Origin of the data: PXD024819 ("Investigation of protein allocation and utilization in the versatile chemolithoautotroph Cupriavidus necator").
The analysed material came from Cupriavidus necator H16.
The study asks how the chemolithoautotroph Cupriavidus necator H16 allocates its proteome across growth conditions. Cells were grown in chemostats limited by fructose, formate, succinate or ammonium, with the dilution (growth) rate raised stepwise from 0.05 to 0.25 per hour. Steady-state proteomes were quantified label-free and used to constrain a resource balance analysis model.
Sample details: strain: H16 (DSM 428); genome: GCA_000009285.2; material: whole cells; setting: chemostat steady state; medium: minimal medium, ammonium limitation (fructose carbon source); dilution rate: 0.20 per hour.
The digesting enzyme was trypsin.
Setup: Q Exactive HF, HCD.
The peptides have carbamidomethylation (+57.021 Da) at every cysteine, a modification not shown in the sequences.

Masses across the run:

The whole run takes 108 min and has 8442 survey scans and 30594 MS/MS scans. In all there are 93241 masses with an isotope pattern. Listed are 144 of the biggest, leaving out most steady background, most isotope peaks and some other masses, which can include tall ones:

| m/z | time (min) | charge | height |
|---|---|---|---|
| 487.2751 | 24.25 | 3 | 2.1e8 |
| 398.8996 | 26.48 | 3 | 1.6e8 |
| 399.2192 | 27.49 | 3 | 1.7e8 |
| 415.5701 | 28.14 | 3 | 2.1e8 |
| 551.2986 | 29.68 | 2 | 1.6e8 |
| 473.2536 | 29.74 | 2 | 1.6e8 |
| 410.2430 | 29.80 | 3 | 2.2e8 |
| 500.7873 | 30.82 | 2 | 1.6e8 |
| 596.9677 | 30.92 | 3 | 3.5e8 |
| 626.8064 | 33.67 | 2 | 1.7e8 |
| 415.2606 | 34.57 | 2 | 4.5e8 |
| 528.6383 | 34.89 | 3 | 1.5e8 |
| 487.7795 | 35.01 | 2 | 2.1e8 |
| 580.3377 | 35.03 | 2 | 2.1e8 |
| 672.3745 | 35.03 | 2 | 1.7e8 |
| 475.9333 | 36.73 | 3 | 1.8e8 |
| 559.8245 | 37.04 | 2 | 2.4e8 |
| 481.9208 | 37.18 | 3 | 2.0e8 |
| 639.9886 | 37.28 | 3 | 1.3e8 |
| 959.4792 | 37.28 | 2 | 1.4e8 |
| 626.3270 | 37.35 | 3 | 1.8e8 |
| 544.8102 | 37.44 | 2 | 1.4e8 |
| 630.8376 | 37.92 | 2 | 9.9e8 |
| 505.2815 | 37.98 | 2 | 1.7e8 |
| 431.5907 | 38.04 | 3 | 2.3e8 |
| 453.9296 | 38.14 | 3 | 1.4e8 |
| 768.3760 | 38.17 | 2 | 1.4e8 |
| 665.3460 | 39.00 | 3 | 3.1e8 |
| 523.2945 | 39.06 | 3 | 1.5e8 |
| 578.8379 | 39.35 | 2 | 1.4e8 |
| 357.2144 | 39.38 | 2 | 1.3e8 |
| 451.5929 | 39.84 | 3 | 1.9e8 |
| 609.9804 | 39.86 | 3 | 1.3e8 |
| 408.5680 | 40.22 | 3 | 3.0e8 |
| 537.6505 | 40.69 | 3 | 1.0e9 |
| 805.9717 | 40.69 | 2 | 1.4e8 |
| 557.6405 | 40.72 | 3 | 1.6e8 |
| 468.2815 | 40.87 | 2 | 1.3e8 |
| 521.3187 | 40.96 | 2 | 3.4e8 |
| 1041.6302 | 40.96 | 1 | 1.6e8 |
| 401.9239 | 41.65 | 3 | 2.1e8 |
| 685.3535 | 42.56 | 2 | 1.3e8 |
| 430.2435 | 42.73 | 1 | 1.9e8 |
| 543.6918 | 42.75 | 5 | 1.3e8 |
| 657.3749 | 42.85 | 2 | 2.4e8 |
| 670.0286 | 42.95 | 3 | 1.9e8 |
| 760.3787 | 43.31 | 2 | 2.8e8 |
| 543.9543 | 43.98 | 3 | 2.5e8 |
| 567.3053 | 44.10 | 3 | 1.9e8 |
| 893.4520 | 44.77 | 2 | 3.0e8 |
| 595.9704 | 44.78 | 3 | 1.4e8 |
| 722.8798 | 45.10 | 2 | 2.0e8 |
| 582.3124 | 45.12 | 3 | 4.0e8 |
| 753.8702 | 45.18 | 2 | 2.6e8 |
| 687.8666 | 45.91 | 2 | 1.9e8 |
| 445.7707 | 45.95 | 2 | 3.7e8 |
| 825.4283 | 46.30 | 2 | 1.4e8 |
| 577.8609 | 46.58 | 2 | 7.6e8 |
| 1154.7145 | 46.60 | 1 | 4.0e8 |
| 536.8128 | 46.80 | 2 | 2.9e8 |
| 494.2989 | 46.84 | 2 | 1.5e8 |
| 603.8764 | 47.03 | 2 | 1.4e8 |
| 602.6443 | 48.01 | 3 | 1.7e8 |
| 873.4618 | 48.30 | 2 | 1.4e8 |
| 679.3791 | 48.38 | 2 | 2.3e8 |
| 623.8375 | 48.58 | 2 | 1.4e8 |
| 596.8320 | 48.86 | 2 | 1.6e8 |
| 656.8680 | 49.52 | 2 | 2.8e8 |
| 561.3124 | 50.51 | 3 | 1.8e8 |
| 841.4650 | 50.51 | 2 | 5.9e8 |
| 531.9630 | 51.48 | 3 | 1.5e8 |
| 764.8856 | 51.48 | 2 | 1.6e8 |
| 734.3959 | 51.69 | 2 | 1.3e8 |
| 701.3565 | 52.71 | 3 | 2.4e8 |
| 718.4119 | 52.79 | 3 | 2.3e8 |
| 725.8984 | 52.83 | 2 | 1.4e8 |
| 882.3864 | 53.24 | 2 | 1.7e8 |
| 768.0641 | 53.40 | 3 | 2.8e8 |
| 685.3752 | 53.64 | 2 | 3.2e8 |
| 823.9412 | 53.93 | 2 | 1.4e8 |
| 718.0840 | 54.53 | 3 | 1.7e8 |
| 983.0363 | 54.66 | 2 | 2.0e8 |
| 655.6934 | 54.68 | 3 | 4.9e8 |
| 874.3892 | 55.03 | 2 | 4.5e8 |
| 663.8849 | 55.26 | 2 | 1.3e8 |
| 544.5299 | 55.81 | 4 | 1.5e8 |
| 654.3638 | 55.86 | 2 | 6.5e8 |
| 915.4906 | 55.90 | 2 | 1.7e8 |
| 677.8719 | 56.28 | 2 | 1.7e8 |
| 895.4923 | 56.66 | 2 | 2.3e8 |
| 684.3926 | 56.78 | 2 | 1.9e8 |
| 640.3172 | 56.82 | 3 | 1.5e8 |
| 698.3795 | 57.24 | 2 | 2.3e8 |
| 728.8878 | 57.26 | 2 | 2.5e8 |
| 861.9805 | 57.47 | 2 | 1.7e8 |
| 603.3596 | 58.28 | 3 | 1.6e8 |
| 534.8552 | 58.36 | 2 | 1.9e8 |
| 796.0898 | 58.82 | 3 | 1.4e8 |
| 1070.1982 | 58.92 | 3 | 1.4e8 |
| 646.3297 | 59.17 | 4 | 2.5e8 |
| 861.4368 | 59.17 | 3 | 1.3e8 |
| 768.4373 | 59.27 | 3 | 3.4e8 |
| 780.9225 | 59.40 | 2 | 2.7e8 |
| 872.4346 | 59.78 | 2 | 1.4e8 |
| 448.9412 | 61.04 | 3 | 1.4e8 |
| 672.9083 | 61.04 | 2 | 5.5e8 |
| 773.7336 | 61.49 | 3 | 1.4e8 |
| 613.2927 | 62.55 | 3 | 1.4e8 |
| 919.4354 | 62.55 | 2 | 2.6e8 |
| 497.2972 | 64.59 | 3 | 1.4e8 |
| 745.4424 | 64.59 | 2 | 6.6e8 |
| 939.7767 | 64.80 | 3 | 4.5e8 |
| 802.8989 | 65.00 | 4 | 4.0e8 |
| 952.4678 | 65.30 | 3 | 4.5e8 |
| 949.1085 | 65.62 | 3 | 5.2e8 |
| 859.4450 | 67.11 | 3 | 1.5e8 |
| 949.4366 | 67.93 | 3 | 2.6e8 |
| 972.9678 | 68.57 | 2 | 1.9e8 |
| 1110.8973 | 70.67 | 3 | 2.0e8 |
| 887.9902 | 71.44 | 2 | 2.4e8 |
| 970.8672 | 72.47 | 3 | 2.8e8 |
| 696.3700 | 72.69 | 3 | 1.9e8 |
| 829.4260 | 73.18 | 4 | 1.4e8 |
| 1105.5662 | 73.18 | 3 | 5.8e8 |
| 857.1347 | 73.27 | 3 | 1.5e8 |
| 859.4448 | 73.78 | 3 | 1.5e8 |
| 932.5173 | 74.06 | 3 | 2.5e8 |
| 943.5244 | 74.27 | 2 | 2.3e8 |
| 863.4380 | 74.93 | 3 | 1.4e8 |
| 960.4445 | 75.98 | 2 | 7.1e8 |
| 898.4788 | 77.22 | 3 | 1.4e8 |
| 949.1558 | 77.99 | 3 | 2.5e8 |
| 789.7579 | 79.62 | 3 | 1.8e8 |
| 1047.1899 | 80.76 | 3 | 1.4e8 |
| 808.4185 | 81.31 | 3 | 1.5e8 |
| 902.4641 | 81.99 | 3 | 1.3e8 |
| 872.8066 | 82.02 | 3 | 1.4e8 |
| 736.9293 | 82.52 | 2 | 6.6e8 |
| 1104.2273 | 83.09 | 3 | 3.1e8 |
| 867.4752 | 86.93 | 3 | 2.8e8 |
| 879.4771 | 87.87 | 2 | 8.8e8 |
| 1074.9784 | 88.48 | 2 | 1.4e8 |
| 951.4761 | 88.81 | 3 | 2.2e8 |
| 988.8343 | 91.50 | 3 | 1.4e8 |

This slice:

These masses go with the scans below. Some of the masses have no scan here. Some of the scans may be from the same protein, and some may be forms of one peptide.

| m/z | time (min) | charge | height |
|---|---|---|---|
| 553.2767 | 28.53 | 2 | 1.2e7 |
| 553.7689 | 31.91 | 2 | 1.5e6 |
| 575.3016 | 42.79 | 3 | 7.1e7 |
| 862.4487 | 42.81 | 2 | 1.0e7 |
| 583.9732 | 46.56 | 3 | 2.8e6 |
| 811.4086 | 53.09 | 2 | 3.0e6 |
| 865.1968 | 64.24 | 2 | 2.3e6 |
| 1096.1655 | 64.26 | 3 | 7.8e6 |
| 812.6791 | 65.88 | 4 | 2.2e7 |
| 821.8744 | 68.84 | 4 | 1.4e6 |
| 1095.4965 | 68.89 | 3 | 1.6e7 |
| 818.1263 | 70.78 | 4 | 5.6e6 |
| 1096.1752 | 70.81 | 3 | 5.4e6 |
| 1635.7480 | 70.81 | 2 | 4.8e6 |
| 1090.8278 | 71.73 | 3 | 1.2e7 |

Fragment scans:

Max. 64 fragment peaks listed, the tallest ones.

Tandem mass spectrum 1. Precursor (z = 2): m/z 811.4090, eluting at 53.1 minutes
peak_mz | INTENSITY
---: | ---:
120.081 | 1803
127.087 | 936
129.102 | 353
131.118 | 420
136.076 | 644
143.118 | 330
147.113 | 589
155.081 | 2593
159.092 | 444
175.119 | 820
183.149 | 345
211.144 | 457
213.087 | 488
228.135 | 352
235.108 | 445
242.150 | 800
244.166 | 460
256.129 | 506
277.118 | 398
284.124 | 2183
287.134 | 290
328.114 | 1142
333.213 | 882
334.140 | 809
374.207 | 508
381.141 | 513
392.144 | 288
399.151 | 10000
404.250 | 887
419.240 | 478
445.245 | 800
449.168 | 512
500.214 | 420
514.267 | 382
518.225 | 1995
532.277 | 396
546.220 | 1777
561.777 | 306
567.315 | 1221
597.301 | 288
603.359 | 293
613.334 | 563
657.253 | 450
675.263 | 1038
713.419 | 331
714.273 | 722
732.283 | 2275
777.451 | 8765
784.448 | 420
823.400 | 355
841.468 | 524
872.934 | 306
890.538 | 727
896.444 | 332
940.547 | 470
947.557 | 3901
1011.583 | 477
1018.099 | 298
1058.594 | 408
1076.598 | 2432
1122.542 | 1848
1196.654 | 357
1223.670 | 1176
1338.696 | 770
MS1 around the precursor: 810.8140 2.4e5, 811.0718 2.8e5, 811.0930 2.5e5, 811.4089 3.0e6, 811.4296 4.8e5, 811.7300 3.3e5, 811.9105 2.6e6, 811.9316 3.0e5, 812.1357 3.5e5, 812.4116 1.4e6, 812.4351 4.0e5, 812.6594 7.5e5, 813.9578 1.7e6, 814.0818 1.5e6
Peptide matches:
* [+26.0157]-AGEDFEGIPIYASVK (0.90)
From: Succinate--CoA ligase [ADP-forming] subunit alpha (sucD, Q0KE74)
Assigned peaks:
mz,ion
147.113,y1
333.213,y3
404.250,y4
567.315,y5
777.451,y7
890.538,y8
947.557,y9
1076.598,y10
1223.670,y11
1338.696,y12
155.081,b2
284.124,b3
399.151,b4
546.220,b5
675.263,b6
732.283,b7
129.102,y1-H2O
1058.594,y10-H2O
381.141,b4-H2O
657.253,b6-H2O
714.273,b7-H2O
127.087,a2
256.129,a3
518.225,a5
183.149,int(IP-CO)
211.144,int(IP)
235.108,int(YA)
277.118,int(FE)
334.140,int(FEG)
374.207,int(PIY)
392.144,int(EDF)
445.245,int(PIYA)
449.168,int(GEDF)
532.277,int(PIYAS)
120.081,immonium F
136.076,immonium Y

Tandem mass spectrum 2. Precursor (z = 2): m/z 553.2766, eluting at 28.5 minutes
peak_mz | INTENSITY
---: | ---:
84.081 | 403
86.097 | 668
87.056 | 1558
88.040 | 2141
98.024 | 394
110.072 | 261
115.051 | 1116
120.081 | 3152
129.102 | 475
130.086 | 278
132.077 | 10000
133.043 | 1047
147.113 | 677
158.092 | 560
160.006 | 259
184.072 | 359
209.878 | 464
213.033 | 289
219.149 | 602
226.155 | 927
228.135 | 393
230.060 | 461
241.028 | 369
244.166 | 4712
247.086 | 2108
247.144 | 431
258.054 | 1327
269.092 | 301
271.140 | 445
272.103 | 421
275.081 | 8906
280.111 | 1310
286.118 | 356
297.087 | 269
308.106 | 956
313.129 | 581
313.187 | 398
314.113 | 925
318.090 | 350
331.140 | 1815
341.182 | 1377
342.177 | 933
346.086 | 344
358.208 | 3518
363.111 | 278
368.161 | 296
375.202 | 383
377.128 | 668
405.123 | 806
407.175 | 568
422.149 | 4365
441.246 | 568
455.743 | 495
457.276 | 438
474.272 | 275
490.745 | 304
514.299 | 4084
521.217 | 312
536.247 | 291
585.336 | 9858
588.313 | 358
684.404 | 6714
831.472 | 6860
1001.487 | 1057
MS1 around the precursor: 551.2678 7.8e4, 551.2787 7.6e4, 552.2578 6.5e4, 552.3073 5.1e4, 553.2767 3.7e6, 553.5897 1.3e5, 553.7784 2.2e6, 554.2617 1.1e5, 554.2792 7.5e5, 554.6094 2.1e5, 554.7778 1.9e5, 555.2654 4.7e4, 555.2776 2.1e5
Peptide matches:
* NCFVAGVNPK (0.99)
From: Succinate--CoA ligase [ADP-forming] subunit alpha (sucD, Q0KE74)
Assigned peaks:
mz,ion
147.113,y1
244.166,y2
358.208,y3
457.276,y4
514.299,y5
585.336,y6
684.404,y7
831.472,y8
275.081,b2
422.149,b3
521.217,b4
129.102,y1-H2O
130.086,y1-NH3
226.155,y2-H2O
341.182,y3-NH3
258.054,b2-NH3
405.123,b3-NH3
87.056,a1
247.086,a2
219.149,int(FV-CO)
228.135,int(VAG)
247.144,int(FV)
271.140,int(GVN)
280.111,int(CF-CO)
308.106,int(CF)
342.177,int(AGVN)
375.202,int(FVAG)
407.175,int(CFV)
84.081,immonium K-NH3
120.081,immonium F
133.043,immonium C(cam)

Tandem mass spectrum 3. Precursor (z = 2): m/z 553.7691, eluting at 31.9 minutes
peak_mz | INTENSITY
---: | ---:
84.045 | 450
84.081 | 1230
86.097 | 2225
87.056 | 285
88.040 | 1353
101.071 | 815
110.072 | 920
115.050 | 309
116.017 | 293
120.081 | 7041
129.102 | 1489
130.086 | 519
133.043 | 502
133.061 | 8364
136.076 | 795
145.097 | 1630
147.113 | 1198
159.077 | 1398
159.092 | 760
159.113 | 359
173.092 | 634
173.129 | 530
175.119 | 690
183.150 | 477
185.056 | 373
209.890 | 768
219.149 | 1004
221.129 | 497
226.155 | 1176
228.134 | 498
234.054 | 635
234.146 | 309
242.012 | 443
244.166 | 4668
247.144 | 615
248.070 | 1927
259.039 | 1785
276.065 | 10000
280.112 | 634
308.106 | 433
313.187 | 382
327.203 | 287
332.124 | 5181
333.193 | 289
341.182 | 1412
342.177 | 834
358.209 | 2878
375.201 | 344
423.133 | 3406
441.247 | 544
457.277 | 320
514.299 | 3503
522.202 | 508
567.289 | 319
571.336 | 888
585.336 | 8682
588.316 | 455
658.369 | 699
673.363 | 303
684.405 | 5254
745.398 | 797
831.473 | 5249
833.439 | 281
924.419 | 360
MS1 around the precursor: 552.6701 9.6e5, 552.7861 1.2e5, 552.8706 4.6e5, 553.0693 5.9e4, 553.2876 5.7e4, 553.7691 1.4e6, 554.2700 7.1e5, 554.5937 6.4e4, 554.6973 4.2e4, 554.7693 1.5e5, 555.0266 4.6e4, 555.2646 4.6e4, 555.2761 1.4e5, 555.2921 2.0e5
Compared with scan 2, the neutral mass is about 0.98 Da heavier. The peaks in common include that scan's y1, y2, y3, y4, y5, y6, y7 and y8. Shifted by that mass: that scan's b2 to 276.065, b3 to 423.133, b4 to 522.202.
Peptide matches:
* N[+0.9840]CFVAGVNPK (0.99)
From: Succinate--CoA ligase [ADP-forming] subunit alpha (sucD, Q0KE74)
Assigned peaks:
mz,ion
147.113,y1
244.166,y2
358.209,y3
457.277,y4
514.299,y5
585.336,y6
684.405,y7
831.473,y8
276.065,b2
423.133,b3
522.202,b4
129.102,y1-H2O
130.086,y1-NH3
226.155,y2-H2O
341.182,y3-NH3
259.039,b2-NH3
88.040,a1
248.070,a2
219.149,int(FV-CO)
228.134,int(VAG)
247.144,int(FV)
280.112,int(CF-CO)
308.106,int(CF)
327.203,int(VAGV)
342.177,int(AGVN)
375.201,int(FVAG)
84.081,immonium K-NH3
87.056,immonium N
120.081,immonium F
133.043,immonium C(cam)

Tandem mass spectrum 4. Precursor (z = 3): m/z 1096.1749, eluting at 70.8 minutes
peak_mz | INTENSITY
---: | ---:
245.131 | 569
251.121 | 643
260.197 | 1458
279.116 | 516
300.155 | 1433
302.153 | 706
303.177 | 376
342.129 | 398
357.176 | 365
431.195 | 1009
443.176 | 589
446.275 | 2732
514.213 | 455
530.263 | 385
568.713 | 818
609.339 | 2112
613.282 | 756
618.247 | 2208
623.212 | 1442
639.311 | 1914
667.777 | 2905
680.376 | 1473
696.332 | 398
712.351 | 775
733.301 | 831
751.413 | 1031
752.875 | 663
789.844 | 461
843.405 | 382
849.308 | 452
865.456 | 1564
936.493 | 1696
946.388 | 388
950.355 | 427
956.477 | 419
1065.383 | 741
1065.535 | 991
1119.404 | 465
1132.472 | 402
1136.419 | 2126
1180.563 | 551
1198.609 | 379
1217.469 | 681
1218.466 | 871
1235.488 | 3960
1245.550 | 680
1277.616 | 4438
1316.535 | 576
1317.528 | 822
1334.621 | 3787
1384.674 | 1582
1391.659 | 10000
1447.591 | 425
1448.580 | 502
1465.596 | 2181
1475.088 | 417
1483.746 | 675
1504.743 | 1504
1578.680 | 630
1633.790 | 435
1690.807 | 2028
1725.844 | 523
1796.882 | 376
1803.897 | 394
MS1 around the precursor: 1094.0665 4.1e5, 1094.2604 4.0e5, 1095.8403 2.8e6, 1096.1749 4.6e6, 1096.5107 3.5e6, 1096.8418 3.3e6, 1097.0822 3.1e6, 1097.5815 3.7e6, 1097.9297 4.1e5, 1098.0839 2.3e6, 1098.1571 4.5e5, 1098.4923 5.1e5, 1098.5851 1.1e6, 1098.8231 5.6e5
Peptide matches:
* MFNDDPETDAVVM[+15.9949]IGEIGGPDEANAAYWIK selected as M+2 (0.90)
From: Succinate--CoA ligase [ADP-forming] subunit alpha (sucD, Q0KE74)
Assigned peaks:
mz,ion
260.197,y2
446.275,y3
609.339,y4
680.376,y5
751.413,y6
865.456,y7
936.493,y8
1065.535,y9
1180.563,y10
1277.616,y11
639.311,y11(2+)
1391.659,y13
696.332,y13(2+)
1504.743,y14
752.875,y14(2+)
1633.790,y15
1690.807,y16
1803.897,y17
279.116,b2
623.212,b5
849.308,b7
950.355,b8
1065.383,b9
1136.419,b10
1235.488,b11
1217.469,b11-H2O
1218.466,b11-NH3
1316.535,b12-H2O
1317.528,b12-NH3
251.121,a2
300.155,int(IGE)
342.129,int(DPE)
357.176,int(GEIG)
443.176,int(DPET)
514.213,int(PETDA)
613.282,int(PETDAV)

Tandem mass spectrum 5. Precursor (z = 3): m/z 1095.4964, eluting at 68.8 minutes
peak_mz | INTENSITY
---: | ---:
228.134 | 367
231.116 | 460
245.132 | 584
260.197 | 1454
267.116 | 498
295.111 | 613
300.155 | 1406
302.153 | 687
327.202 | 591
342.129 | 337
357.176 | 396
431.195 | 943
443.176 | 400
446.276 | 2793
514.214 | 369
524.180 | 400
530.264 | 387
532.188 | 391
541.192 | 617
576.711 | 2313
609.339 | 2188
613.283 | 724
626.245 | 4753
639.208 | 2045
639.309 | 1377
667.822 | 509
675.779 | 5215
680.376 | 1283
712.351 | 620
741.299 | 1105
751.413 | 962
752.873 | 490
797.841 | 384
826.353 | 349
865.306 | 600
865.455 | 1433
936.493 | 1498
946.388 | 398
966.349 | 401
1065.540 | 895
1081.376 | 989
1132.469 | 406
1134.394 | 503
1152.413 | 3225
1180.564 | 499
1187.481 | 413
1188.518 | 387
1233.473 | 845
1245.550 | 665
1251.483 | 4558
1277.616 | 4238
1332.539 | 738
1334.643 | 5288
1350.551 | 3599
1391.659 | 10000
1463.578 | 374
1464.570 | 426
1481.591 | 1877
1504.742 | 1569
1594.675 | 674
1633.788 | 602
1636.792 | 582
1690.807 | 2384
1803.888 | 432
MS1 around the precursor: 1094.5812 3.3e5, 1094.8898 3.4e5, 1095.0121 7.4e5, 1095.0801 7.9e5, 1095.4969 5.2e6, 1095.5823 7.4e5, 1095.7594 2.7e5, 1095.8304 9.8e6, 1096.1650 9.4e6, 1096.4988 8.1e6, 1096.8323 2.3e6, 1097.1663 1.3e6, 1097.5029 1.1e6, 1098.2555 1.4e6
Peptide matches:
* M[+15.9949]FNDDPETDAVVMIGEIGGPDEANAAYWIK (0.99)
From: Succinate--CoA ligase [ADP-forming] subunit alpha (sucD, Q0KE74)
Assigned peaks:
mz,ion
260.197,y2
446.276,y3
609.339,y4
680.376,y5
751.413,y6
865.455,y7
936.493,y8
1065.540,y9
1180.564,y10
1277.616,y11
639.309,y11(2+)
1334.643,y12
667.822,y12(2+)
1391.659,y13
1504.742,y14
752.873,y14(2+)
1633.788,y15
1690.807,y16
1803.888,y17
295.111,b2
524.180,b4
639.208,b5
865.306,b7
966.349,b8
1081.376,b9
1152.413,b10
1251.483,b11
1350.551,b12
1481.591,b13
1594.675,b14
1134.394,b10-H2O
1187.481,b11-CH4SO
1233.473,b11-H2O
1332.539,b12-H2O
1463.578,b13-H2O
1464.570,b13-NH3
267.116,a2
228.134,int(IGG)
231.116,int(VM)
245.132,int(MI)
300.155,int(IGE)
302.153,int(MIG)
342.129,int(DPE)
357.176,int(GEIG)
431.195,int(MIGE)
443.176,int(DPET)
514.214,int(PETDA)
613.283,int(PETDAV)

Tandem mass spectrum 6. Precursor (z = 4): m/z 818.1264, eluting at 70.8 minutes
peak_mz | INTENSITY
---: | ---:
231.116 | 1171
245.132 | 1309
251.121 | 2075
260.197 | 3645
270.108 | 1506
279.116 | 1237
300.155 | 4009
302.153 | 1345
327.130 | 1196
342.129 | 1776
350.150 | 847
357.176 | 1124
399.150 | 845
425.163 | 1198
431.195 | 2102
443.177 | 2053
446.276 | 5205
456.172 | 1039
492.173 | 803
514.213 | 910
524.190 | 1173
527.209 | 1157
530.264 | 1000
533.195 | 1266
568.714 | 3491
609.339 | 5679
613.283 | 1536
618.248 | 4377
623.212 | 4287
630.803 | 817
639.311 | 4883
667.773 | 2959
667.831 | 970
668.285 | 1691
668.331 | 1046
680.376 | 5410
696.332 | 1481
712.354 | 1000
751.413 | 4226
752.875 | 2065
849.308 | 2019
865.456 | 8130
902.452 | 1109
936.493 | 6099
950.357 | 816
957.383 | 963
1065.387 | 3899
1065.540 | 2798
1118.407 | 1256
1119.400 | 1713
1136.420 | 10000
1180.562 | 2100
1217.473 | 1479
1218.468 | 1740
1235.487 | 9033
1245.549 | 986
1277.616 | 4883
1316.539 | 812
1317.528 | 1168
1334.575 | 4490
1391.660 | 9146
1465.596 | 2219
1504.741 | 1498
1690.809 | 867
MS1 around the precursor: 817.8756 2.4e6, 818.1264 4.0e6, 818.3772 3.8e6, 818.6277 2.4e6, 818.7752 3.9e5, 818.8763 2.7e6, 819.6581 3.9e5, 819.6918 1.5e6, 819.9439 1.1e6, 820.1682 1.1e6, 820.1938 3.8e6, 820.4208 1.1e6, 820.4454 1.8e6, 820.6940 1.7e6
Peptide matches:
* MFNDDPETDAVVMIGEIGGPDEANAAYWIK selected as M+1 (0.99)
From: Succinate--CoA ligase [ADP-forming] subunit alpha (sucD, Q0KE74)
Assigned peaks:
mz,ion
260.197,y2
446.276,y3
609.339,y4
680.376,y5
751.413,y6
865.456,y7
936.493,y8
1065.540,y9
1180.562,y10
1277.616,y11
639.311,y11(2+)
1391.660,y13
696.332,y13(2+)
1504.741,y14
752.875,y14(2+)
1690.809,y16
902.452,y17(2+)
279.116,b2
623.212,b5
849.308,b7
950.357,b8
1065.387,b9
1136.420,b10
1235.487,b11
1465.596,b13
630.803,y11-NH3(2+)
1118.407,b10-H2O
1119.400,b10-NH3
1217.473,b11-H2O
1218.468,b11-NH3
1316.539,b12-H2O
1317.528,b12-NH3
251.121,a2
231.116,int(VM)
245.132,int(MI)
270.108,int(GPD)
300.155,int(IGE)
302.153,int(MIG)
327.130,int(GGPD)
342.129,int(DPE)
350.150,int(YW)
357.176,int(GEIG)
399.150,int(GPDE)
431.195,int(MIGE)
443.177,int(DPET)
492.173,int(FNDD)
514.213,int(PETDA)
527.209,int(PDEAN)
613.283,int(PETDAV)

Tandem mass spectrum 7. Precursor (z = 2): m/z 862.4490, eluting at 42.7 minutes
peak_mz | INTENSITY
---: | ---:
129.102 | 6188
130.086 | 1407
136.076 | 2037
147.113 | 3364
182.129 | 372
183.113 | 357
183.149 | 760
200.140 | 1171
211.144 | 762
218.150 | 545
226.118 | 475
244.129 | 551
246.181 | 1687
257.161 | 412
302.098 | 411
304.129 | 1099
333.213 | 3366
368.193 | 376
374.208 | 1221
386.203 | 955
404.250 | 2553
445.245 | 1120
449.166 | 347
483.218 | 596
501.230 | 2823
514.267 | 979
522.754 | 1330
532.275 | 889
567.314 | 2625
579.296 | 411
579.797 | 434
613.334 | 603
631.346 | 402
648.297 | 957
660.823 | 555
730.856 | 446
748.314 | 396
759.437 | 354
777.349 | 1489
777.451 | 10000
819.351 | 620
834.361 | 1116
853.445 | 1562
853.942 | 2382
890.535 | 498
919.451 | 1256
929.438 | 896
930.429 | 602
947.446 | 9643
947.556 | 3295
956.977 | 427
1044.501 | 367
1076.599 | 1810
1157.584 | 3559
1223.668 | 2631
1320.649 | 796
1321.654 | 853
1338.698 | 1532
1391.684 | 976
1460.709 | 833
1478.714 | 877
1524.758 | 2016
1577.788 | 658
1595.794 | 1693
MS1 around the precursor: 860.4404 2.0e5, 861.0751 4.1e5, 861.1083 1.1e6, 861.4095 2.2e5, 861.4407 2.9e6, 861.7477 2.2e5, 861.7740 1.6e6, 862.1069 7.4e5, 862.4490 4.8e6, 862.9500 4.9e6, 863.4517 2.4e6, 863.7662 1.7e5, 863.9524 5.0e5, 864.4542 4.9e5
Relative to scan 1, the neutral mass is about 102.08 Da heavier. The peaks in common include scan 1's y4, y5, y7, y8, y9, y10, y11 and y12. Shifted by that mass: that scan's b2 to 257.161 (b3 here), b3 to 386.203 (b4 here), b4 to 501.230 (b5 here), b5 to 648.297 (b6 here), b6 to 777.349 (b7 here).
Peptide matches:
* KAGEDFEGIPIYASVK (0.99)
From: Succinate--CoA ligase [ADP-forming] subunit alpha (sucD, Q0KE74)
Assigned peaks:
mz,ion
147.113,y1
246.181,y2
333.213,y3
404.250,y4
567.314,y5
777.451,y7
890.535,y8
947.556,y9
1076.599,y10
1223.668,y11
1338.698,y12
1524.758,y14
1595.794,y15
200.140,b2
257.161,b3
386.203,b4
501.230,b5
648.297,b6
777.349,b7
834.361,b8
947.446,b9
1044.501,b10
522.754,b10(2+)
1157.584,b11
579.296,b11(2+)
1320.649,b12
660.823,b12(2+)
1391.684,b13
1478.714,b14
1577.788,b15
129.102,y1-H2O
130.086,y1-NH3
759.437,y7-H2O
182.129,b2-H2O
183.113,b2-NH3
368.193,b4-H2O
483.218,b5-H2O
929.438,b9-H2O
930.429,b9-NH3
1460.709,b14-H2O
730.856,b14-H2O(2+)
919.451,a9
853.445,precursor-H2O(2+)
853.942,precursor-NH3(2+)
183.149,int(IP-CO)
211.144,int(IP)
302.098,int(GED)
374.208,int(PIY)
445.245,int(PIYA)
449.166,int(GEDF)
532.275,int(PIYAS)
631.346,int(PIYASV)
136.076,immonium Y
579.797,b11(2+) 13C
1321.654,b12 13C

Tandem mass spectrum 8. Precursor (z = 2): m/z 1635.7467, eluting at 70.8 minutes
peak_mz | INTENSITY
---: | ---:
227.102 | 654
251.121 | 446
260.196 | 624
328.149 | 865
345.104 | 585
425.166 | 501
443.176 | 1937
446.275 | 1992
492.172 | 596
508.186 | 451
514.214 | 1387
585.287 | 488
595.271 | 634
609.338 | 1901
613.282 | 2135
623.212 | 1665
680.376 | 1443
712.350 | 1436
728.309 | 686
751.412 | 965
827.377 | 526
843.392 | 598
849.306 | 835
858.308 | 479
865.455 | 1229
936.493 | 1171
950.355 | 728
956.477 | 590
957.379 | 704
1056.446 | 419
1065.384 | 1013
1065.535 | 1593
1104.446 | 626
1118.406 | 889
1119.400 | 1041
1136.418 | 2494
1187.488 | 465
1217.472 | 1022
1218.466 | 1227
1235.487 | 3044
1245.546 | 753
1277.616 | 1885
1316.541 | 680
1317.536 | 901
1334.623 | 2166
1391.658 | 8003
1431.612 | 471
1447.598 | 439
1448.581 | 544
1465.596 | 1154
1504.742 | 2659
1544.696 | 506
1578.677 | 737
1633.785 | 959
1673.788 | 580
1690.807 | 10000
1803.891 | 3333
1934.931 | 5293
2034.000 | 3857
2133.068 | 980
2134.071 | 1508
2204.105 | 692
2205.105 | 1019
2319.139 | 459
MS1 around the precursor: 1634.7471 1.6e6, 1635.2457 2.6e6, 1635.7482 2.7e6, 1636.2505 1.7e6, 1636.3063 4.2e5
Peptide matches:
* MFNDDPETDAVVMIGEIGGPDEANAAYWIK selected as M+2 (0.99)
From: Succinate--CoA ligase [ADP-forming] subunit alpha (sucD, Q0KE74)
Assigned peaks:
mz,ion
260.196,y2
446.275,y3
609.338,y4
680.376,y5
751.412,y6
865.455,y7
936.493,y8
1065.535,y9
1277.616,y11
1391.658,y13
1504.742,y14
1633.785,y15
1690.807,y16
1803.891,y17
1934.931,y18
2034.000,y19
2133.068,y20
2204.105,y21
2319.139,y22
508.186,b4
623.212,b5
849.306,b7
950.355,b8
1065.384,b9
1136.418,b10
1235.487,b11
1465.596,b13
1578.677,b14
1673.788,y16-NH3
1118.406,b10-H2O
1119.400,b10-NH3
1217.472,b11-H2O
1218.466,b11-NH3
1316.541,b12-H2O
1317.536,b12-NH3
1447.598,b13-H2O
1448.581,b13-NH3
251.121,a2
227.102,int(PE)
328.149,int(PET)
345.104,int(NDD)
443.176,int(DPET)
492.172,int(FNDD)
514.214,int(PETDA)
613.282,int(PETDAV)
2134.071,y20 13C
2205.105,y21 13C

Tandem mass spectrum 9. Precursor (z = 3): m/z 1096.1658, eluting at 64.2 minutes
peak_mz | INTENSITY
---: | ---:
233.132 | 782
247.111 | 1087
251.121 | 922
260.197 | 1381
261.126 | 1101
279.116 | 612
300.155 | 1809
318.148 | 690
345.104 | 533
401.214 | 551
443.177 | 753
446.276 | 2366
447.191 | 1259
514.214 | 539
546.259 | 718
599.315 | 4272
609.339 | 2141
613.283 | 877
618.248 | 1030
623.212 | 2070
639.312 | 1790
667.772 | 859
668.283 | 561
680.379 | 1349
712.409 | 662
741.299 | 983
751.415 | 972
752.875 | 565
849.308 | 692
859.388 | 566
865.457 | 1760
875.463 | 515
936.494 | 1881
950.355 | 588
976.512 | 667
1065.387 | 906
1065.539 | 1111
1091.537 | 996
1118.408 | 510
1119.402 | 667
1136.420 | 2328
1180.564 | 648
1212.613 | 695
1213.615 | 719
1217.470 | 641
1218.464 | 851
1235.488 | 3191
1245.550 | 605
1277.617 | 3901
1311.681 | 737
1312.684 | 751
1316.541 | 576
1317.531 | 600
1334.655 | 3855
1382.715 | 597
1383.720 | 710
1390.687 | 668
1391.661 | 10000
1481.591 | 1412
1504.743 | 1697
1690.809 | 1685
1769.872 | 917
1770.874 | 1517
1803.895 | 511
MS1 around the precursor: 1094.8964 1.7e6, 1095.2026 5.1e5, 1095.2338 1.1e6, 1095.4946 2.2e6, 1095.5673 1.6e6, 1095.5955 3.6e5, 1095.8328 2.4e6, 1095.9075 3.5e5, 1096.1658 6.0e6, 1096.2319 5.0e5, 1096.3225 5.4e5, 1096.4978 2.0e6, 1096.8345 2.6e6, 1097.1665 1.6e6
Peptide matches:
* MFNDDPETDAVVM[+15.9949]IGEIGGPDEANAAYWIK selected as M+2 (0.99)
From: Succinate--CoA ligase [ADP-forming] subunit alpha (sucD, Q0KE74)
Assigned peaks:
mz,ion
260.197,y2
446.276,y3
609.339,y4
680.379,y5
751.415,y6
865.457,y7
936.494,y8
1065.539,y9
1180.564,y10
1277.617,y11
639.312,y11(2+)
1391.661,y13
1504.743,y14
752.875,y14(2+)
1690.809,y16
1803.895,y17
279.116,b2
623.212,b5
849.308,b7
950.355,b8
1065.387,b9
1136.420,b10
1235.488,b11
1481.591,b13
1118.408,b10-H2O
1119.402,b10-NH3
1217.470,b11-H2O
1218.464,b11-NH3
1316.541,b12-H2O
1317.531,b12-NH3
251.121,a2
233.132,int(M[+15.9949]I-CO)
247.111,int(VM[+15.9949])
261.126,int(M[+15.9949]I)
300.155,int(IGE)
318.148,int(M[+15.9949]IG)
345.104,int(NDD)
443.177,int(DPET)
447.191,int(M[+15.9949]IGE)
514.214,int(PETDA)
613.283,int(PETDAV)

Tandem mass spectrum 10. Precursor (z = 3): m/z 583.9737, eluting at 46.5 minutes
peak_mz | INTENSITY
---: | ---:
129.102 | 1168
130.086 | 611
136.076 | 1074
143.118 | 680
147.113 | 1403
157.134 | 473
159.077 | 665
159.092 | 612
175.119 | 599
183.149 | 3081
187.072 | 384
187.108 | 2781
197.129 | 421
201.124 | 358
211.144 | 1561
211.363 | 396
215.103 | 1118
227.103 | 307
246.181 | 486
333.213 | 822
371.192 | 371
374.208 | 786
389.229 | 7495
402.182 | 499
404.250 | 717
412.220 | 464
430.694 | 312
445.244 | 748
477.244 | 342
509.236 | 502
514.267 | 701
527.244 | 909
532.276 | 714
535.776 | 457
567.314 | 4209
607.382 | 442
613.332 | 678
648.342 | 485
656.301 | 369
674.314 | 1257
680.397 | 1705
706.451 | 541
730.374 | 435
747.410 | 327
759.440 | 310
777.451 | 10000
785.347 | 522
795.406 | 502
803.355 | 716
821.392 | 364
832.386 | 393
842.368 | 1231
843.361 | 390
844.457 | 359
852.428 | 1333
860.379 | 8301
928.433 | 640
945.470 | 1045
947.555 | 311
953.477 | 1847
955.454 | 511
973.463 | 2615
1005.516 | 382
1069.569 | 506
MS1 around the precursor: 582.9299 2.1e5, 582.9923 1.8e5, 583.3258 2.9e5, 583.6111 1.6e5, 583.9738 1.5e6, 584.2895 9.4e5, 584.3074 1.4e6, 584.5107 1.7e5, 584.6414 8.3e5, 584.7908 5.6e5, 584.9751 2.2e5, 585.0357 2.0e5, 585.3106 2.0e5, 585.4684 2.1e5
Compared with scan 7, the neutral mass is about 26.02 Da heavier. Shared peaks include scan 7's y1, y2, y3, y4, y5, y7 and y9. Shifted by that mass: scan 7's b4 to 412.220, b5 to 527.244, b6 to 674.314, b7 to 803.355, b8 to 860.379.
Peptide matches:
* [+26.0157]-KAGEDFEGIPIYASVK (0.80)
* anything else (0.20)
From: Succinate--CoA ligase [ADP-forming] subunit alpha (sucD, Q0KE74), if the peptide is right
Assigned peaks:
mz,ion
147.113,y1
246.181,y2
333.213,y3
404.250,y4
567.314,y5
680.397,y6
777.451,y7
389.229,y7(2+)
947.555,y9
412.220,b4
527.244,b5
674.314,b6
803.355,b7
402.182,b7(2+)
860.379,b8
430.694,b8(2+)
973.463,b9
129.102,y1-H2O
130.086,y1-NH3
759.440,y7-H2O
509.236,b5-H2O
656.301,b6-H2O
785.347,b7-H2O
842.368,b8-H2O
955.454,b9-H2O
832.386,a8
945.470,a9
159.077,int(AS)
183.149,int(IP-CO)
187.072,int(GE)
187.108,int(SV)
211.144,int(IP)
374.208,int(PIY)
445.244,int(PIYA)
532.276,int(PIYAS)
136.076,immonium Y

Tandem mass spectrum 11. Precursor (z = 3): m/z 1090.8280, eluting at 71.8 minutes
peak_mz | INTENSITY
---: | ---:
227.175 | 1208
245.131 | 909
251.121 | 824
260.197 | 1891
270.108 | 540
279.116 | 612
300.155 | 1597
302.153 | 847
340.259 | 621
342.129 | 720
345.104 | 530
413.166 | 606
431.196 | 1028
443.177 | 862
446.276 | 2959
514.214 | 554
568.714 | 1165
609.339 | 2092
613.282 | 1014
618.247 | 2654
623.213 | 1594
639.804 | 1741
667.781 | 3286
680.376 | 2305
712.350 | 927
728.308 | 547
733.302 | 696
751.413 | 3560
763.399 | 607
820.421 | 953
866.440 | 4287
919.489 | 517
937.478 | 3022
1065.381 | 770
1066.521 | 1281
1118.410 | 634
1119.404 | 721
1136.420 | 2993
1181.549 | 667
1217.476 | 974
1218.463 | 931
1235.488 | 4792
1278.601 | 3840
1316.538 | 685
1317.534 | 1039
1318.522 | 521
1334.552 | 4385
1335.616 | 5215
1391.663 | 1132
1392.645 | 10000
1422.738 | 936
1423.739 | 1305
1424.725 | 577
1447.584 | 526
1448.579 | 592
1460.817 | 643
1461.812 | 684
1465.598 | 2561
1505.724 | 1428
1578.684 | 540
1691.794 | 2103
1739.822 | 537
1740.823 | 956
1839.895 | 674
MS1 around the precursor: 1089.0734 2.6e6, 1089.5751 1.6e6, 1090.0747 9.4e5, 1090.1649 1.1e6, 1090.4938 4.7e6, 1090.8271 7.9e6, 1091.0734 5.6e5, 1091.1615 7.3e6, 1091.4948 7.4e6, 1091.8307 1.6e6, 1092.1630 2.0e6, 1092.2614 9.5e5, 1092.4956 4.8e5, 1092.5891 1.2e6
Peptide matches:
* MFNDDPETDAVVMIGEIGGPDEAN[+0.9840]AAYWIK selected as M+1 (0.90)
From: Succinate--CoA ligase [ADP-forming] subunit alpha (sucD, Q0KE74)
Assigned peaks:
mz,ion
260.197,y2
446.276,y3
609.339,y4
680.376,y5
751.413,y6
866.440,y7
937.478,y8
1066.521,y9
1181.549,y10
1278.601,y11
639.804,y11(2+)
1335.616,y12
1392.645,y13
1505.724,y14
1691.794,y16
279.116,b2
623.213,b5
1065.381,b9
1136.420,b10
1235.488,b11
1334.552,b12
1465.598,b13
1578.684,b14
1118.410,b10-H2O
1217.476,b11-H2O
1218.463,b11-NH3
1316.538,b12-H2O
1317.534,b12-NH3
1447.584,b13-H2O
1448.579,b13-NH3
251.121,a2
245.131,int(MI)
270.108,int(GPD)
300.155,int(IGE)
302.153,int(MIG)
342.129,int(DPE)
345.104,int(NDD)
413.166,int(PDEA)
431.196,int(MIGE)
443.177,int(DPET)
514.214,int(PETDA)
613.282,int(PETDAV)
1119.404,b10-H2O 13C

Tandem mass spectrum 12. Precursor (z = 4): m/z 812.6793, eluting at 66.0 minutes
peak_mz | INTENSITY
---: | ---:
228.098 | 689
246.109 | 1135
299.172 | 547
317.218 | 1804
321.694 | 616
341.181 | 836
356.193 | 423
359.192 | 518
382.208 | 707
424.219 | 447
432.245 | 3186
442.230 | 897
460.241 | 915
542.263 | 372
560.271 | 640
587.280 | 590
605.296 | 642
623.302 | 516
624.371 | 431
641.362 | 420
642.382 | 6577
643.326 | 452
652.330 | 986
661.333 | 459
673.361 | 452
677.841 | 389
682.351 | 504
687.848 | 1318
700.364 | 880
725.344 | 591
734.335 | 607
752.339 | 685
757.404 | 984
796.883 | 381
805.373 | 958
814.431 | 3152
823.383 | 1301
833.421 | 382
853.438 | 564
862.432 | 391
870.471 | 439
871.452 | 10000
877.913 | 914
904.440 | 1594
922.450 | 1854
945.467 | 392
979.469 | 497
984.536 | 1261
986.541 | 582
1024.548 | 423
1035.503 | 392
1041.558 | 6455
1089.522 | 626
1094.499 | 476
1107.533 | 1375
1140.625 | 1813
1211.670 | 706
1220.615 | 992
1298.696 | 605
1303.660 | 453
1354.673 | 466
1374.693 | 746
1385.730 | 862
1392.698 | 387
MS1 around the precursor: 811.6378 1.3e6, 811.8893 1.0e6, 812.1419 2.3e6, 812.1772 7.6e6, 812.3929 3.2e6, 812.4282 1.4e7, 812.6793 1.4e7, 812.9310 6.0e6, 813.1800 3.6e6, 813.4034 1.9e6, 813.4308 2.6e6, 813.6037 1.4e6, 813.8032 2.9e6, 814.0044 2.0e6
Peptide matches:
* SGTLTYEAVGQLTALGLGQSSAVGIGGDPIN[+0.9840]GLK selected as M+2 (0.90)
From: Succinate--CoA ligase [ADP-forming] subunit alpha (sucD, Q0KE74)
Assigned peaks:
mz,ion
317.218,y3
432.245,y4
642.382,y6
321.694,y6(2+)
757.404,y7
814.431,y8
871.452,y9
984.536,y10
1041.558,y11
1140.625,y12
1211.670,y13
1298.696,y14
1385.730,y15
246.109,b3
359.192,b4
460.241,b5
623.302,b6
752.339,b7
823.383,b8
922.450,b9
979.469,b10
1107.533,b11
1220.615,b12
1392.698,b14
853.438,y9-H2O
228.098,b3-H2O
341.181,b4-H2O
442.230,b5-H2O
605.296,b6-H2O
734.335,b7-H2O
805.373,b8-H2O
904.440,b9-H2O
1089.522,b11-H2O
1303.660,b13-H2O
1374.693,b14-H2O
299.172,int(GQL)
356.193,int(AVGQ)

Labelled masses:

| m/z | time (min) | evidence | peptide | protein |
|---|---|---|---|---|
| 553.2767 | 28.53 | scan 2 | NCFVAGVNPK | sucD |
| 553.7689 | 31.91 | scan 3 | N[+0.9840]CFVAGVNPK | sucD |
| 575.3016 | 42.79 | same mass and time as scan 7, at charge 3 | KAGEDFEGIPIYASVK | sucD |
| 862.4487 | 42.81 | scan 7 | KAGEDFEGIPIYASVK | sucD |
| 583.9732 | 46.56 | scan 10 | [+26.0157]-KAGEDFEGIPIYASVK (uncertain) | sucD, if the peptide is right |
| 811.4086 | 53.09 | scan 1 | [+26.0157]-AGEDFEGIPIYASVK | sucD |
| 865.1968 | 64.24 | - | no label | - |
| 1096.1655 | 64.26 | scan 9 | MFNDDPETDAVVM[+15.9949]IGEIGGPDEANAAYWIK selected as M+2 | sucD |
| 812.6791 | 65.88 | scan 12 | SGTLTYEAVGQLTALGLGQSSAVGIGGDPIN[+0.9840]GLK selected as M+2 | sucD |
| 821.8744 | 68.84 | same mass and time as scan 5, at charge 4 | M[+15.9949]FNDDPETDAVVMIGEIGGPDEANAAYWIK | sucD |
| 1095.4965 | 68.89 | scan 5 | M[+15.9949]FNDDPETDAVVMIGEIGGPDEANAAYWIK | sucD |
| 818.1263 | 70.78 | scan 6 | MFNDDPETDAVVMIGEIGGPDEANAAYWIK selected as M+1 | sucD |
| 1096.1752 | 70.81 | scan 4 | MFNDDPETDAVVM[+15.9949]IGEIGGPDEANAAYWIK selected as M+2 | sucD |
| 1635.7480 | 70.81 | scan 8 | MFNDDPETDAVVMIGEIGGPDEANAAYWIK selected as M+2 | sucD |
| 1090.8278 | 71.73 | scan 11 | MFNDDPETDAVVMIGEIGGPDEAN[+0.9840]AAYWIK selected as M+1 | sucD |

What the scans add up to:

- Scans 1, 2, 3, 4, 5, 6, 7, 8, 9, 11 and 12: 5 peptides of Succinate--CoA ligase [ADP-forming] subunit alpha (sucD, Q0KE74). These scans cover residues 36-61, 159-192 and 199-228 of its 293 residues. Scan 10 may belong here too.